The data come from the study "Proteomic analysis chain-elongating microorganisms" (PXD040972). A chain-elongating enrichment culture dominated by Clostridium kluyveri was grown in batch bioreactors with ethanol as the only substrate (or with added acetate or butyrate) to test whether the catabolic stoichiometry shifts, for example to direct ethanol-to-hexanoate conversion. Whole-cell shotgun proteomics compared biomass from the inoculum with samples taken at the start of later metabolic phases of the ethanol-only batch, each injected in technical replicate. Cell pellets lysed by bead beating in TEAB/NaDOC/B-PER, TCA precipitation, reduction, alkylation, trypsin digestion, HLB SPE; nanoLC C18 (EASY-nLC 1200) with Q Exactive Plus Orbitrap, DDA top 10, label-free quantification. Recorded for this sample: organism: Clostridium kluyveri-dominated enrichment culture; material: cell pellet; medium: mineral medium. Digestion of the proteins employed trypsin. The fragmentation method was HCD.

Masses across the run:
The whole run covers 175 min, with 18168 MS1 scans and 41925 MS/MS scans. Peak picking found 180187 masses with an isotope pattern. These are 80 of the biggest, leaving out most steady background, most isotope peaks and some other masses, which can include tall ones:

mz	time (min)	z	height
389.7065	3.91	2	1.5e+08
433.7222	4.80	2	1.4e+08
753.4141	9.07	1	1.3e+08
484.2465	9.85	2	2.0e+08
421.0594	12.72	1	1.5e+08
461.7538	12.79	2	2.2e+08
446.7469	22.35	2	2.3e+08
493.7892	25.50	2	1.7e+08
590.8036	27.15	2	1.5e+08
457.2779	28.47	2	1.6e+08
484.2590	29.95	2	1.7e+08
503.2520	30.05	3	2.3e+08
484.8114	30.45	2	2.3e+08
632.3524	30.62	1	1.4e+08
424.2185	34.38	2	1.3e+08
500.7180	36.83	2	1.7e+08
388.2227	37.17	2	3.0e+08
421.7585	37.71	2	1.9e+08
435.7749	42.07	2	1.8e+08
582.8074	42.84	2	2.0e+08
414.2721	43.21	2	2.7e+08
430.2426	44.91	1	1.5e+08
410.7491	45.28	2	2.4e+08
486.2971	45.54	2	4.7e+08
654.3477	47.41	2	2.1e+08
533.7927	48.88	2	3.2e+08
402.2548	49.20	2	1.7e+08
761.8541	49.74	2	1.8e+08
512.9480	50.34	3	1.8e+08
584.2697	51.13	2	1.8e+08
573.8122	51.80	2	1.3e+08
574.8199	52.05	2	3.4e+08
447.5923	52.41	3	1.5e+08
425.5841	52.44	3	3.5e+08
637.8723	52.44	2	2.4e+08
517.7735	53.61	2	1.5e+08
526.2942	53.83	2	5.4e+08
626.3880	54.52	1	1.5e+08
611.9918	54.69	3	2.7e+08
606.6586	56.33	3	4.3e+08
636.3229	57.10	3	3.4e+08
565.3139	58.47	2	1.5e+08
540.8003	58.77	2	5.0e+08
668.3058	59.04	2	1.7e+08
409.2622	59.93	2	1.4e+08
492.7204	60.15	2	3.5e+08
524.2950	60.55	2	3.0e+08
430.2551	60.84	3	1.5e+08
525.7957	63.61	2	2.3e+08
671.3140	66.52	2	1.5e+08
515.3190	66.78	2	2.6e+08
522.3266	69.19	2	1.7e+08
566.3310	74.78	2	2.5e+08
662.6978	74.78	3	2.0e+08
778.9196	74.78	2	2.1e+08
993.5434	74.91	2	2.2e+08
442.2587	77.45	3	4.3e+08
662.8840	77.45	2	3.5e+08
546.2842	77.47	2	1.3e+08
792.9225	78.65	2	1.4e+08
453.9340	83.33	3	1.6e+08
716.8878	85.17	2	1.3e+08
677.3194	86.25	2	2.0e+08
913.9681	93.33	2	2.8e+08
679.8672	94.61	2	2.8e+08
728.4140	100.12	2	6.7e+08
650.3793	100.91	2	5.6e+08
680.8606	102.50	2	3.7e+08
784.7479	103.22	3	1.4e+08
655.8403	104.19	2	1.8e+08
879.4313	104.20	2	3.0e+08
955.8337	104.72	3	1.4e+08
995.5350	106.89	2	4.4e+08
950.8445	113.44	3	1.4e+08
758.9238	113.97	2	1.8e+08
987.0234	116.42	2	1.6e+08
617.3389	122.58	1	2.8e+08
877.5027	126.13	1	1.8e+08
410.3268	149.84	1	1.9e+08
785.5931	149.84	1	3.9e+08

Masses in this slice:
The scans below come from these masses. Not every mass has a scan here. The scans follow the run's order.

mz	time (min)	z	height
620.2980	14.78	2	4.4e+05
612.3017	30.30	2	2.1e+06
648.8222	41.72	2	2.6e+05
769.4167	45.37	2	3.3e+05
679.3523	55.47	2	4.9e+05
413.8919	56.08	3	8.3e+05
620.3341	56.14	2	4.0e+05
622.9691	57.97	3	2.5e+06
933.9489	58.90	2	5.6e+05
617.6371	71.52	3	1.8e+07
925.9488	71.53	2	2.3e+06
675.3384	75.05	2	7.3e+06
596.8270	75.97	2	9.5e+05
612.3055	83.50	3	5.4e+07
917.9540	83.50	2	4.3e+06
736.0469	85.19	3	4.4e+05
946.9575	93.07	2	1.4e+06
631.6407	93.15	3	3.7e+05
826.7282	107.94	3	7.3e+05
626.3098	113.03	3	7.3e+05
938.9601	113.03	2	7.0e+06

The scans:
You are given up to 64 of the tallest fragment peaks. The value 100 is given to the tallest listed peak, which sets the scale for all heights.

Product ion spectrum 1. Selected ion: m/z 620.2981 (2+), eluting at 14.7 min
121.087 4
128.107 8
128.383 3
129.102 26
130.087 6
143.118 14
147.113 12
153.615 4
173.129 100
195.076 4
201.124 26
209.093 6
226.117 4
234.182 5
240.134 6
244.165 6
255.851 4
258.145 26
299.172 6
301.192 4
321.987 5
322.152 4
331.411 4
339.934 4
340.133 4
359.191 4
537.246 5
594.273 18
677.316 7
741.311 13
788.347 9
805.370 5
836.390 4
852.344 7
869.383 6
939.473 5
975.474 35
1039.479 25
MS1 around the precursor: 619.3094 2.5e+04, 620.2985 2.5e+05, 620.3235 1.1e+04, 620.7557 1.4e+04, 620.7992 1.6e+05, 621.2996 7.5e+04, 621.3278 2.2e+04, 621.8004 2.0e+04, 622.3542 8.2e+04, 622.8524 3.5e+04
Call: TVGLQM[+15.9949]GSSSEK, high
Peak assignments:
a2: 173.129
y10-CH4SO: 975.474
y1-H2O: 129.102
b2: 201.124
b3: 258.145
y10: 1039.479
y6: 594.273
y7: 741.311
y1: 147.113
y8-NH3: 852.344
int(GLQ): 299.172
b3-H2O: 240.134
y1-NH3: 130.087
y5: 537.246
y8-CH4SO: 805.370

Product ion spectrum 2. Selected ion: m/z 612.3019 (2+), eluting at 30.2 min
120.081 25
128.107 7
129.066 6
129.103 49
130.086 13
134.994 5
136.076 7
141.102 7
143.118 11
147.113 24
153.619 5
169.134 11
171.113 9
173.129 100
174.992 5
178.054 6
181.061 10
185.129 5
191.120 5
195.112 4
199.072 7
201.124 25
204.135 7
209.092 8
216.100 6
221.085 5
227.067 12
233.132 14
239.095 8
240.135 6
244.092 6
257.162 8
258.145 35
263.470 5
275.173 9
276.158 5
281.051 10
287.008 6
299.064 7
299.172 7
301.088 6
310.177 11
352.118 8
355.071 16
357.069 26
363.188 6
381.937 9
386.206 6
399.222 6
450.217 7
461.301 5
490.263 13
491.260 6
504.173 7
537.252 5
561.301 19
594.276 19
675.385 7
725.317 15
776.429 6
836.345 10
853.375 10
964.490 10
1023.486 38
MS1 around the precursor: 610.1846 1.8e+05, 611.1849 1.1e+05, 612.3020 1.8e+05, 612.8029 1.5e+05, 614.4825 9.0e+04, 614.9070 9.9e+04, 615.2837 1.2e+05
Compared with scan 1, this peptide measures about 15.99 Da lighter. The peaks in common include that scan's b2, b3, y1, y5 and y6. Shifted by that mass: that scan's y7 to 725.317, y10 to 1023.486.
Call: TVGLQMGSSSEK, high
Peak assignments:
a2: 173.129
y1-H2O: 129.103
y10: 1023.486
b3: 258.145
b2: 201.124
y1: 147.113
y6: 594.276
y7: 725.317
y1-NH3: 130.086
int(GL-CO): 143.118
y8-NH3: 836.345
y8: 853.375
int(GL): 171.113
int(GLQ): 299.172
y4: 450.217
y3: 363.188
b3-H2O: 240.135
y2: 276.158
y5: 537.252

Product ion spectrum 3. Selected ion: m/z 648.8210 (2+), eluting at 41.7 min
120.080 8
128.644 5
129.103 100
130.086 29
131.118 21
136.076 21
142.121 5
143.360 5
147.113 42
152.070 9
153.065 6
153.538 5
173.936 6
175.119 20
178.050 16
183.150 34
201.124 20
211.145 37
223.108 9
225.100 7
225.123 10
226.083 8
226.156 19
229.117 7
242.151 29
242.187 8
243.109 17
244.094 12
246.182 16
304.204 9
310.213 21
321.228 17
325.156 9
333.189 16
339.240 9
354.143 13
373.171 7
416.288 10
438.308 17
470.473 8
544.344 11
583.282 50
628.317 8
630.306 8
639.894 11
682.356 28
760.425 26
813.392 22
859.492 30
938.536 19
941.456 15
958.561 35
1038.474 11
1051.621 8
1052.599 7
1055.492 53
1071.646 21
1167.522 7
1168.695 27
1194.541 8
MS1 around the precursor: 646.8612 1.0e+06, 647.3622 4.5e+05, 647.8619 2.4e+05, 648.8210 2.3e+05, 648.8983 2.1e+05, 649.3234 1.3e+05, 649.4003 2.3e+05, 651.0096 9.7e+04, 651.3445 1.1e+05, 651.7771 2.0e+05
Call: IQNQMVSYTGR, high
Peak assignments:
y9: 1055.492
y5: 583.282
b2: 242.151
y6: 682.356
y7: 813.392
imm(Y): 136.076
y1: 175.119
y3: 333.189
y8: 941.456
y9-NH3: 1038.474
b2-NH3: 225.123

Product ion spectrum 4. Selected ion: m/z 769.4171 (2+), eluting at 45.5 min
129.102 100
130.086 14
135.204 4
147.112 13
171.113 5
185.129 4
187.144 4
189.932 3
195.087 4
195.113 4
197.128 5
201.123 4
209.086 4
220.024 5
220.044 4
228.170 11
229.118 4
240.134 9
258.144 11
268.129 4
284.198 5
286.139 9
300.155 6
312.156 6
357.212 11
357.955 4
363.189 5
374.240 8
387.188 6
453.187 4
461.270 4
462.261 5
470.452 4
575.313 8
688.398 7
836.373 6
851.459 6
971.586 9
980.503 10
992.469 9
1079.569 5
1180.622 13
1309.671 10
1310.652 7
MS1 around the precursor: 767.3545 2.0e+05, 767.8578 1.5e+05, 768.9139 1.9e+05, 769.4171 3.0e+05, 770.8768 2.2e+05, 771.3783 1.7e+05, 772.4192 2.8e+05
Call: VKETVEYINSNIK via the M+1 peak, high
Peak assignments:
y1-H2O: 129.102
y1-NH3: 130.086
y10: 1180.622
y1: 147.112
b2: 228.170
b3: 357.212
y11: 1309.671
y8: 980.503
y5: 575.313
y3: 374.240
y6: 688.398
y7: 851.459
y9: 1079.569
y4: 461.270

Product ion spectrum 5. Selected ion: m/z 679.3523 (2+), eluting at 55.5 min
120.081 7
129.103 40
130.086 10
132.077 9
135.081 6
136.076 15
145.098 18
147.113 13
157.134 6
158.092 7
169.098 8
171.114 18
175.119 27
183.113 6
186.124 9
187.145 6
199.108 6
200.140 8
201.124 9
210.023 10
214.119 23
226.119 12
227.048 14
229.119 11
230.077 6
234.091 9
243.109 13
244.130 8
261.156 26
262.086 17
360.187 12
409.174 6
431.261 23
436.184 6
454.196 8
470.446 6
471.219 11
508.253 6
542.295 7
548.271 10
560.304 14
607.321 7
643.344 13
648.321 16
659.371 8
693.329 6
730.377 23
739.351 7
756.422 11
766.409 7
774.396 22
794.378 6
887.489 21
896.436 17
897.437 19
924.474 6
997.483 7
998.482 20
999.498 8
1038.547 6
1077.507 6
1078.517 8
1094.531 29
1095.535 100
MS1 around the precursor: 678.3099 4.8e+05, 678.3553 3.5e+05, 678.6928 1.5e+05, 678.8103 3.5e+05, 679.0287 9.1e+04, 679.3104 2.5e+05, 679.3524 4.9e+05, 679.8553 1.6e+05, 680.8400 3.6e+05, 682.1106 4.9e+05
Call: IDNQLDVEGINK, high
Peak assignments:
y1-H2O: 129.103
y2: 261.156
y4: 431.261
y7: 774.396
y8: 887.489
y5: 560.304
y1: 147.113
b4: 471.219
b2: 229.119
y1-NH3: 130.086
a2: 201.124
b4-NH3: 454.196
y6: 659.371
y2-NH3: 244.130
y5-H2O: 542.295

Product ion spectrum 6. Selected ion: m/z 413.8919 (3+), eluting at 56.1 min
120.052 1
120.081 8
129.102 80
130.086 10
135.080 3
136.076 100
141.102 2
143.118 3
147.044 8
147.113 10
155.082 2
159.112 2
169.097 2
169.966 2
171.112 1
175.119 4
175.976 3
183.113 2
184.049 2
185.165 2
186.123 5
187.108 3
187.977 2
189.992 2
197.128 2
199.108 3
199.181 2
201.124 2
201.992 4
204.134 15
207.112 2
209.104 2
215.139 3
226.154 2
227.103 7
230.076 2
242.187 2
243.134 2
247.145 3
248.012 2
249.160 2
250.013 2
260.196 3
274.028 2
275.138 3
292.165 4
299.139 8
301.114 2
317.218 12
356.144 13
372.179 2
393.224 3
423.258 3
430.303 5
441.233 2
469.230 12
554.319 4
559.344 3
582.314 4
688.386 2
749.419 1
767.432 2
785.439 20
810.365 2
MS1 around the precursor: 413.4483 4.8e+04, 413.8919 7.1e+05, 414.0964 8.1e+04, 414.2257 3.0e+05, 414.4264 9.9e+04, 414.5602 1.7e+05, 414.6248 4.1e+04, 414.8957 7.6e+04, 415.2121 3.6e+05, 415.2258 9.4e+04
Call: YYKPEELLGK, high
Peak assignments:
imm(Y): 136.076
y1-H2O: 129.102
y7: 785.439
y2: 204.134
int(PEE): 356.144
int(PEEL): 469.230
y3: 317.218
y1: 147.113
y1-NH3: 130.086
a2: 299.139
int(PE): 227.103
y4: 430.303
y2-H2O: 186.123
int(YK): 292.165
int(PEELL): 582.314
int(PE-CO): 199.108
y5: 559.344
y2-NH3: 187.108
int(LG-CO): 143.118
y7²⁺: 393.224
int(EL-CO): 215.139
y7-H2O: 767.432
int(KP): 226.154
b6: 810.365
y6: 688.386
y3²⁺: 159.112
int(EL): 243.134
int(EEL): 372.179
int(LG): 171.112

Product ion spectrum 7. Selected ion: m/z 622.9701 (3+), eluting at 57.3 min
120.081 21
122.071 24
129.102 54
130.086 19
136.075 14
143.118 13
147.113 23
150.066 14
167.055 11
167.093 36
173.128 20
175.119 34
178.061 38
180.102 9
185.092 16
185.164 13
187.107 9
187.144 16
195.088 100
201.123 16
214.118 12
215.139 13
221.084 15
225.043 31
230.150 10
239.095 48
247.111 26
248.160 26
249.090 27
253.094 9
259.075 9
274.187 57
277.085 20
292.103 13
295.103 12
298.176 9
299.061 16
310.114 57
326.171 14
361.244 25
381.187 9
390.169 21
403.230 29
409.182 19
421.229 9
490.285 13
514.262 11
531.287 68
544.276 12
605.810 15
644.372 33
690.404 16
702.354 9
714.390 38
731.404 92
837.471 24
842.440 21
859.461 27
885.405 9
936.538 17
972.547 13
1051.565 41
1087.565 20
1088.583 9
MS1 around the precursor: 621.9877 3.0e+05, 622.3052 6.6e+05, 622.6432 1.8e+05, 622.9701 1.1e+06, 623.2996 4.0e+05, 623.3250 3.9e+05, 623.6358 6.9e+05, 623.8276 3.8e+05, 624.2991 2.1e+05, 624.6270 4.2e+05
Call: M[+15.9949]EIM[+15.9949]DKDLQSIQEVR, high
Peak assignments:
y6: 731.404
y4: 531.287
y2: 274.187
y1: 175.119
y5: 644.372
y3: 403.230
y7: 859.461
a2: 249.090
y7-NH3: 842.440
b3: 390.169
b2: 277.085
y9: 1087.565
b3-CH4SO: 326.171
y8: 972.547
y4-NH3: 514.262
b2-H2O: 259.075
y7-H2O²⁺: 421.229

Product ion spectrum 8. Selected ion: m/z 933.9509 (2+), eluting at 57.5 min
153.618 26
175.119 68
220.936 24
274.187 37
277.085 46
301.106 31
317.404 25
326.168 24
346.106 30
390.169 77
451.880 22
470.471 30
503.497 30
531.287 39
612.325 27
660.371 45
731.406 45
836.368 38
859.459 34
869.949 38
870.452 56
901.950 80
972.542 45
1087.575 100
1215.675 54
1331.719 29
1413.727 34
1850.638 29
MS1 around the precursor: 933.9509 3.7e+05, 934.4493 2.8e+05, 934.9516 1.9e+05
Same neutral mass as scan 7, in a different charge state and at about the same time. The peaks in common include that scan's b3, y1, y2, y4, y6, y7, y8 and y9.
Call: M[+15.9949]EIM[+15.9949]DKDLQSIQEVR, high
Peak assignments:
y9: 1087.575
p-CH4SO²⁺: 901.950
b3: 390.169
y1: 175.119
y10: 1215.675
b2: 277.085
y6: 731.406
y8: 972.542
y4: 531.287
y2: 274.187
y7: 859.459
y12-CH4SO: 1413.727
b3-CH4SO: 326.168

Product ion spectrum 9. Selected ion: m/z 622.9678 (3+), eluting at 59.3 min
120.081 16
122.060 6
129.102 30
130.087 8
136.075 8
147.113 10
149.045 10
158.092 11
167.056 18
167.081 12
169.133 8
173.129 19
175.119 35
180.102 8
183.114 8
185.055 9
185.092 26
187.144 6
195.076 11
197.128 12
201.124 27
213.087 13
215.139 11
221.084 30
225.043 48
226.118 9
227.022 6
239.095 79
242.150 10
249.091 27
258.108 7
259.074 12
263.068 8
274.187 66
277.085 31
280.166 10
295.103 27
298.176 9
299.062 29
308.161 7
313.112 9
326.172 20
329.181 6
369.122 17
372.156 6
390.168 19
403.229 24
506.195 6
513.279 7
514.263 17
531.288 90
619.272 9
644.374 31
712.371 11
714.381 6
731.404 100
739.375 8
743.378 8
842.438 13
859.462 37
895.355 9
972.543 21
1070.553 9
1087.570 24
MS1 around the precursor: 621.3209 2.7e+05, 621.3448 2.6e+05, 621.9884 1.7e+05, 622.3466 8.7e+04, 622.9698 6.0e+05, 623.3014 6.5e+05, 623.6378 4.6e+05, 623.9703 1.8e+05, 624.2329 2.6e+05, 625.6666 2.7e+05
The same neutral mass as scan 8, at another charge, but 2 min later. The peaks in common include that scan's b3, y1, y2, y4, y6, y7, y8 and y9.
Call: M[+15.9949]EIM[+15.9949]DKDLQSIQEVR, high
Peak assignments:
y6: 731.404
y4: 531.288
y2: 274.187
y7: 859.462
y1: 175.119
b2: 277.085
y5: 644.374
int(SI): 201.124
a2: 249.091
y3: 403.229
y9: 1087.570
y8: 972.543
b3-CH4SO: 326.172
b3: 390.168
int(SI-CO): 173.129
y4-NH3: 514.263
y7-NH3: 842.438
b2-CH4SO: 213.087
b2-H2O: 259.074
y1-NH3: 158.092
int(LQ): 242.150
b7: 895.355
y9-NH3: 1070.553
int(M[+15.9949]D): 263.068
y12²⁺: 739.375
int(SI-H2O): 183.114
y4-H2O: 513.279
int(QE): 258.108
int(LQS): 329.181
b3-H2O: 372.156
y6-NH3: 714.381

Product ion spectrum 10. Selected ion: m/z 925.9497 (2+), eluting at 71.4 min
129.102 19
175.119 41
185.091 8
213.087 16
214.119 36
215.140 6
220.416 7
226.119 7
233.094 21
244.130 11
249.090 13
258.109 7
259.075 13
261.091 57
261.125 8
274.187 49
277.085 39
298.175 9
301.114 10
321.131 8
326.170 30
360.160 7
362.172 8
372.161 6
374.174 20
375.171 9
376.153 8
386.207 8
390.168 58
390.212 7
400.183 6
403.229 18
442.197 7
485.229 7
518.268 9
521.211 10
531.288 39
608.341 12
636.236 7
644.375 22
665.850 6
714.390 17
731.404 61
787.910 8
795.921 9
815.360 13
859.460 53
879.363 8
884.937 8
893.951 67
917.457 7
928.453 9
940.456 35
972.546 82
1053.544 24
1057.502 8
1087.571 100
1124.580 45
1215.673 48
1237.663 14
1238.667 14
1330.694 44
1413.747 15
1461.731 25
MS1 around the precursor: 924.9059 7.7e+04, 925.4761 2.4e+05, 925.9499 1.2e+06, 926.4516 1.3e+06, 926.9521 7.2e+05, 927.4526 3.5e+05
Compared with scan 9, this peptide measures about 16.00 Da lighter. The peaks in common include scan 9's y2, y3, y4, y5, y6, y7, y8 and y9. Moved by the same mass: that scan's b7 to 879.363.
Call: M[+15.9949]EIMDKDLQSIQEVR, high
Peak assignments:
y9: 1087.571
y8: 972.546
p-CH4SO²⁺: 893.951
y6: 731.404
b3: 390.168
y7: 859.460
y2: 274.187
y10: 1215.673
y11: 1330.694
y1: 175.119
b2: 277.085
y4: 531.288
b3-CH4SO: 326.170
y12: 1461.731
y5: 644.375
int(EIM): 374.174
y3: 403.229
b2-CH4SO: 213.087
b7-CH4SO: 815.360
a2: 249.090
b2-H2O: 259.075
y10²⁺: 608.341
int(DK): 244.130
b4: 521.211
int(MDK): 375.171
a3: 362.172
b7: 879.363
y3-NH3: 386.207
y13²⁺: 787.910
int(QE): 258.109
b5: 636.236
int(IMD): 360.160
b3-H2O: 372.161
y11²⁺: 665.850

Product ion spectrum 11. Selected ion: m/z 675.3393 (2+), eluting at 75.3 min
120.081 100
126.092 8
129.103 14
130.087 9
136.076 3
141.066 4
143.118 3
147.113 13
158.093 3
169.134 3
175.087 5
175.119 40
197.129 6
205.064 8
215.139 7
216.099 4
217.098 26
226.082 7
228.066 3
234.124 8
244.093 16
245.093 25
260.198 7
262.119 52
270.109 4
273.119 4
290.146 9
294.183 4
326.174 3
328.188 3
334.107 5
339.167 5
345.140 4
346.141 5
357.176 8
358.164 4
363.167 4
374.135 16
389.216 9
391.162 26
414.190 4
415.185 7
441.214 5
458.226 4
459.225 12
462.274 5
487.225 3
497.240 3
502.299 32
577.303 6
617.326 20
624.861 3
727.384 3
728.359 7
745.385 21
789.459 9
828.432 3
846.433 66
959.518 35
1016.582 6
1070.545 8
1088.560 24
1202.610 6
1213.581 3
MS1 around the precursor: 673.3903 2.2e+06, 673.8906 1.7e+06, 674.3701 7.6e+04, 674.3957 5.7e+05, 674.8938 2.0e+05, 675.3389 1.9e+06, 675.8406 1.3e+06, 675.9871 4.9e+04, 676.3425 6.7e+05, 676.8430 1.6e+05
Call: FNELTQDLVDR, high
Peak assignments:
imm(F): 120.081
y7: 846.433
b2: 262.119
y1: 175.119
y8: 959.518
y4: 502.299
b3: 391.162
b2-NH3: 245.093
y9: 1088.560
y6: 745.385
y5: 617.326
int(NE): 244.093
b3-NH3: 374.135
y2: 290.146
y3: 389.216
int(NEL): 357.176
y9-H2O: 1070.545
a2: 234.124
int(NE-H2O): 226.082
int(LT): 215.139
y6-NH3: 728.359
y10: 1202.610
int(LT-H2O): 197.129
int(NEL-H2O): 339.167
y2-NH3: 273.119
int(NE-CO): 216.099
int(TQD): 345.140
a3: 363.167
int(NELT): 458.226
y1-NH3: 158.093
b4-NH3: 487.225
int(DLV): 328.188

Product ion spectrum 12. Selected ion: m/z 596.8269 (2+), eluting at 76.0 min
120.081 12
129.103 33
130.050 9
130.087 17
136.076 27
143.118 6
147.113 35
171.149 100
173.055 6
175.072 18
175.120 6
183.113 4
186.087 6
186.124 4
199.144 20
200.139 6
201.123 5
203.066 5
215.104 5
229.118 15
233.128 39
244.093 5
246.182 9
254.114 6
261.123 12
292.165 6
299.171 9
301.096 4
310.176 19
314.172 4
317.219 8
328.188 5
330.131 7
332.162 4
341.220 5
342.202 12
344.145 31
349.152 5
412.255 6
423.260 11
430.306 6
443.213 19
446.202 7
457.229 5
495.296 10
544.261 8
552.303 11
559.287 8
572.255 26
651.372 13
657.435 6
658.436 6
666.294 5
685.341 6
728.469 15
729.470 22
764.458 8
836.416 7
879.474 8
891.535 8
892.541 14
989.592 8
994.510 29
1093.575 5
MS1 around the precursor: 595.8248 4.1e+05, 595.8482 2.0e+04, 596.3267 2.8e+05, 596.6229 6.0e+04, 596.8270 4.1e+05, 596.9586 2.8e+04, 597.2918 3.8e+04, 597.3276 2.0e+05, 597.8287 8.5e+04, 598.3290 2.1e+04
Call: VVDDIVEIYK, high
Peak assignments:
a2: 171.149
y1: 147.113
y1-H2O: 129.103
int(DDI): 344.145
y8: 994.510
imm(Y): 136.076
b2: 199.144
y2: 310.176
int(VDDI): 443.213
y1-NH3: 130.087
y5: 651.372
int(IVE): 342.202
y3: 423.260
y4: 552.303
y6: 764.458
int(VDD): 330.131
y2-H2O: 292.165
int(DIVE): 457.229
y9: 1093.575
int(DIV): 328.188
b3: 314.172

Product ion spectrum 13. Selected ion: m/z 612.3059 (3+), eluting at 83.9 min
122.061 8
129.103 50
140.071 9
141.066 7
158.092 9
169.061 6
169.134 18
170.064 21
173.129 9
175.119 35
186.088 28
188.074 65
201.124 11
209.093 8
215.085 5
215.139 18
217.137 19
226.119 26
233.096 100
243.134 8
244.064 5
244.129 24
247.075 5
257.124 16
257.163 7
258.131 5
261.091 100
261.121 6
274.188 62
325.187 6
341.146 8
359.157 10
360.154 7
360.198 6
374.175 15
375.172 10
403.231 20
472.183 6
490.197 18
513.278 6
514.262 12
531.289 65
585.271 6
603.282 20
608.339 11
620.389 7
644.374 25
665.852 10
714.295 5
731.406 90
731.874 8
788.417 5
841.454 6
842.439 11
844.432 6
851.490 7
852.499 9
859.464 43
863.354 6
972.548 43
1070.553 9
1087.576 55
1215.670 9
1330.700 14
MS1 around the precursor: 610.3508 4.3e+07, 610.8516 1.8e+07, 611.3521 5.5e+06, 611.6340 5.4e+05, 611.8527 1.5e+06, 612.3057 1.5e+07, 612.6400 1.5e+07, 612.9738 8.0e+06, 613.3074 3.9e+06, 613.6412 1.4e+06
Against scan 10, the neutral mass is about 15.99 Da lighter. Recurring here: that scan's y6, y7, y8, y9, y10, y10²⁺, y11 and y11²⁺. Shifted by that mass: scan 10's b2 to 261.091, b3 to 374.175.
Call: MEIMDKDLQSIQEVR, high
Peak assignments:
b2: 261.091
a2: 233.096
y6: 731.406
y4: 531.289
y2: 274.188
y9: 1087.576
y8: 972.548
y7: 859.464
y1: 175.119
y5: 644.374
int(DK): 244.129
y3: 403.231
int(MDKD): 490.197
int(EI-CO): 215.139
b3: 374.175
y11: 1330.700
y4-NH3: 514.262
y10²⁺: 608.339
y7-NH3: 842.439
int(SI): 201.124
int(MDK): 375.172
int(DKD): 359.157
y11²⁺: 665.852
int(SI-CO): 173.129
y10: 1215.670
y1-NH3: 158.092
y9-NH3: 1070.553
int(EI): 243.134
y2-NH3: 257.163
y4-H2O: 513.278
y7-H2O: 841.454
int(MD): 247.075

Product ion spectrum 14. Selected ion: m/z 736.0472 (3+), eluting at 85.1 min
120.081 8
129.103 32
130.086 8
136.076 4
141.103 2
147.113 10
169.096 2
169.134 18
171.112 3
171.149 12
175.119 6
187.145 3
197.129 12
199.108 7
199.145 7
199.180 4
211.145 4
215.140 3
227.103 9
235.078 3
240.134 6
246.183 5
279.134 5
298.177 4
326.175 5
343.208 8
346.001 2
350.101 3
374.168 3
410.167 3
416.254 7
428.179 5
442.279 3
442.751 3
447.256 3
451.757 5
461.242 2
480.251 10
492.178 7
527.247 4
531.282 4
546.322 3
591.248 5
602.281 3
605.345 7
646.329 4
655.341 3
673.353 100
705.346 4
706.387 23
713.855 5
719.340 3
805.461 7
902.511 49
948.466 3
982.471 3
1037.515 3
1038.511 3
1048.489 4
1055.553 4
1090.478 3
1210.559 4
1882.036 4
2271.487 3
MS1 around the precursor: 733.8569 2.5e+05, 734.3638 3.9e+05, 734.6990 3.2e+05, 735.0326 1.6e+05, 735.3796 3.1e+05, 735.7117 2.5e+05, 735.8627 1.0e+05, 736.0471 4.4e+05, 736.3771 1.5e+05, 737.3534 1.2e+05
Call: VPEFNEESEKIPVTYVPAR via the M+2 peak, high
Peak assignments:
y8: 902.511
y6: 706.387
a2: 169.134
b2: 197.129
y3: 343.208
imm(F): 120.081
y5: 605.345
y7: 805.461
y1: 175.119
b3: 326.175
y8²⁺: 451.757
a3: 298.177
imm(Y): 136.076
y4: 442.279
y8-H2O²⁺: 442.751
int(PVTY): 461.242

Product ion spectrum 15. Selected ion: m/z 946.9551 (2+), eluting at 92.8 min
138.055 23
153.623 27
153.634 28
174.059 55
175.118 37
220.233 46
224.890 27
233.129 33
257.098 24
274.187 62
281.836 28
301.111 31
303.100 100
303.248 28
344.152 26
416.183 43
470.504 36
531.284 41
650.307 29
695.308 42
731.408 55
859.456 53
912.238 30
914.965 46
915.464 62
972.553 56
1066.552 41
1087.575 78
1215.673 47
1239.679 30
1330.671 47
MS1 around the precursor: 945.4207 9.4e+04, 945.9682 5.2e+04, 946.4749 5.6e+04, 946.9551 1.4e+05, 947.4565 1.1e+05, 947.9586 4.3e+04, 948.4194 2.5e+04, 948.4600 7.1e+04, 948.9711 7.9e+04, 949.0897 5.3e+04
Relative to scan 7, this peptide measures about 26.01 Da heavier. Shared peaks include scan 7's y1, y2, y4, y6, y7, y8 and y9. Moved by the same mass: scan 7's b2 to 303.100, b3 to 416.183.
Call: [+42.0106]-MEIM[+15.9949]DKDLQSIQEVR, high
Peak assignments:
b2: 303.100
y9: 1087.575
y2: 274.187
y8: 972.553
b1: 174.059
y6: 731.408
y7: 859.456
y10: 1215.673
y11: 1330.671
b3: 416.183
y4: 531.284
y1: 175.118

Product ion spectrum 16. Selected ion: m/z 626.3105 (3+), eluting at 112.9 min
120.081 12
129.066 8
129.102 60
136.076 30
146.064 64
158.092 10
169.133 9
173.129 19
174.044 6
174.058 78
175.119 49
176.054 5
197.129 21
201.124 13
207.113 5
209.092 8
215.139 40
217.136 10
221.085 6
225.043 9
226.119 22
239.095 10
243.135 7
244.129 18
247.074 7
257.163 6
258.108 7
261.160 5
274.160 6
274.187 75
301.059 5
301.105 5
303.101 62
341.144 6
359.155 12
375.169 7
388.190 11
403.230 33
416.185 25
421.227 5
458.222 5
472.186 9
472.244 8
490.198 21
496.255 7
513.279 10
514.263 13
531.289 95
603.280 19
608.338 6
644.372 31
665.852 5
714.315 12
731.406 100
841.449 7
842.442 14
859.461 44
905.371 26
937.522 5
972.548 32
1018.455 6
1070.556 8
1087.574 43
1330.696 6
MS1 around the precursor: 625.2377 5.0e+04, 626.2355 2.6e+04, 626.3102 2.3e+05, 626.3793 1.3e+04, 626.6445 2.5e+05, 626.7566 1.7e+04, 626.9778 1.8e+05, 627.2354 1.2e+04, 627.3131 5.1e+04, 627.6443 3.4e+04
Compared with scan 15, this peptide measures about 15.99 Da lighter. Recurring here: scan 15's y1, y2, y4, y6, y7, y8, y9 and y11.
Call: [+42.0106]-MEIMDKDLQSIQEVR, high
Peak assignments:
y6: 731.406
y4: 531.289
b1: 174.058
y2: 274.187
a1: 146.064
b2: 303.101
y1: 175.119
y7: 859.461
y9: 1087.574
int(EI-CO): 215.139
y3: 403.230
y8: 972.548
y5: 644.372
b7: 905.371
b3: 416.185
int(MDKD): 490.198
int(SI-CO): 173.129
int(DK): 244.129
y7-NH3: 842.442
y4-NH3: 514.263
int(SI): 201.124
int(DKD): 359.155
a3: 388.190
y1-NH3: 158.092
y4-H2O: 513.279
y9-NH3: 1070.556
int(DKDL): 472.244
int(EI): 243.135
int(MDK): 375.169
y7-H2O: 841.449
int(MD): 247.074
int(QE): 258.108
y2-NH3: 257.163
b8: 1018.455
y10²⁺: 608.338
y11: 1330.696
y11²⁺: 665.852
int(SIQE): 458.222
y7-H2O²⁺: 421.227

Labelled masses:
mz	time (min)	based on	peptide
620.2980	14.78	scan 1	TVGLQM[+15.9949]GSSSEK
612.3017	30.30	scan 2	TVGLQMGSSSEK
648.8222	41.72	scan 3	IQNQMVSYTGR
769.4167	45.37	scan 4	VKETVEYINSNIK via the M+1 peak
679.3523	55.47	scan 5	IDNQLDVEGINK
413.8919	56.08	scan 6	YYKPEELLGK
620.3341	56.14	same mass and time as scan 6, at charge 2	YYKPEELLGK
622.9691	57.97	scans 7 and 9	M[+15.9949]EIM[+15.9949]DKDLQSIQEVR
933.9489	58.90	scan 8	M[+15.9949]EIM[+15.9949]DKDLQSIQEVR
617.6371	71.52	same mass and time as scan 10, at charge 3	M[+15.9949]EIMDKDLQSIQEVR
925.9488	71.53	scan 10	M[+15.9949]EIMDKDLQSIQEVR
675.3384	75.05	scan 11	FNELTQDLVDR
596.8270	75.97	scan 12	VVDDIVEIYK
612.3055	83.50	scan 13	MEIMDKDLQSIQEVR
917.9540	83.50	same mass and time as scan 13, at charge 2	MEIMDKDLQSIQEVR
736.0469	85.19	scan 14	VPEFNEESEKIPVTYVPAR via the M+2 peak
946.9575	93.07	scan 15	[+42.0106]-MEIM[+15.9949]DKDLQSIQEVR
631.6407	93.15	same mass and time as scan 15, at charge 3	[+42.0106]-MEIM[+15.9949]DKDLQSIQEVR
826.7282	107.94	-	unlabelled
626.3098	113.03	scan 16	[+42.0106]-MEIMDKDLQSIQEVR
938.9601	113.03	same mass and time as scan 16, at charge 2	[+42.0106]-MEIMDKDLQSIQEVR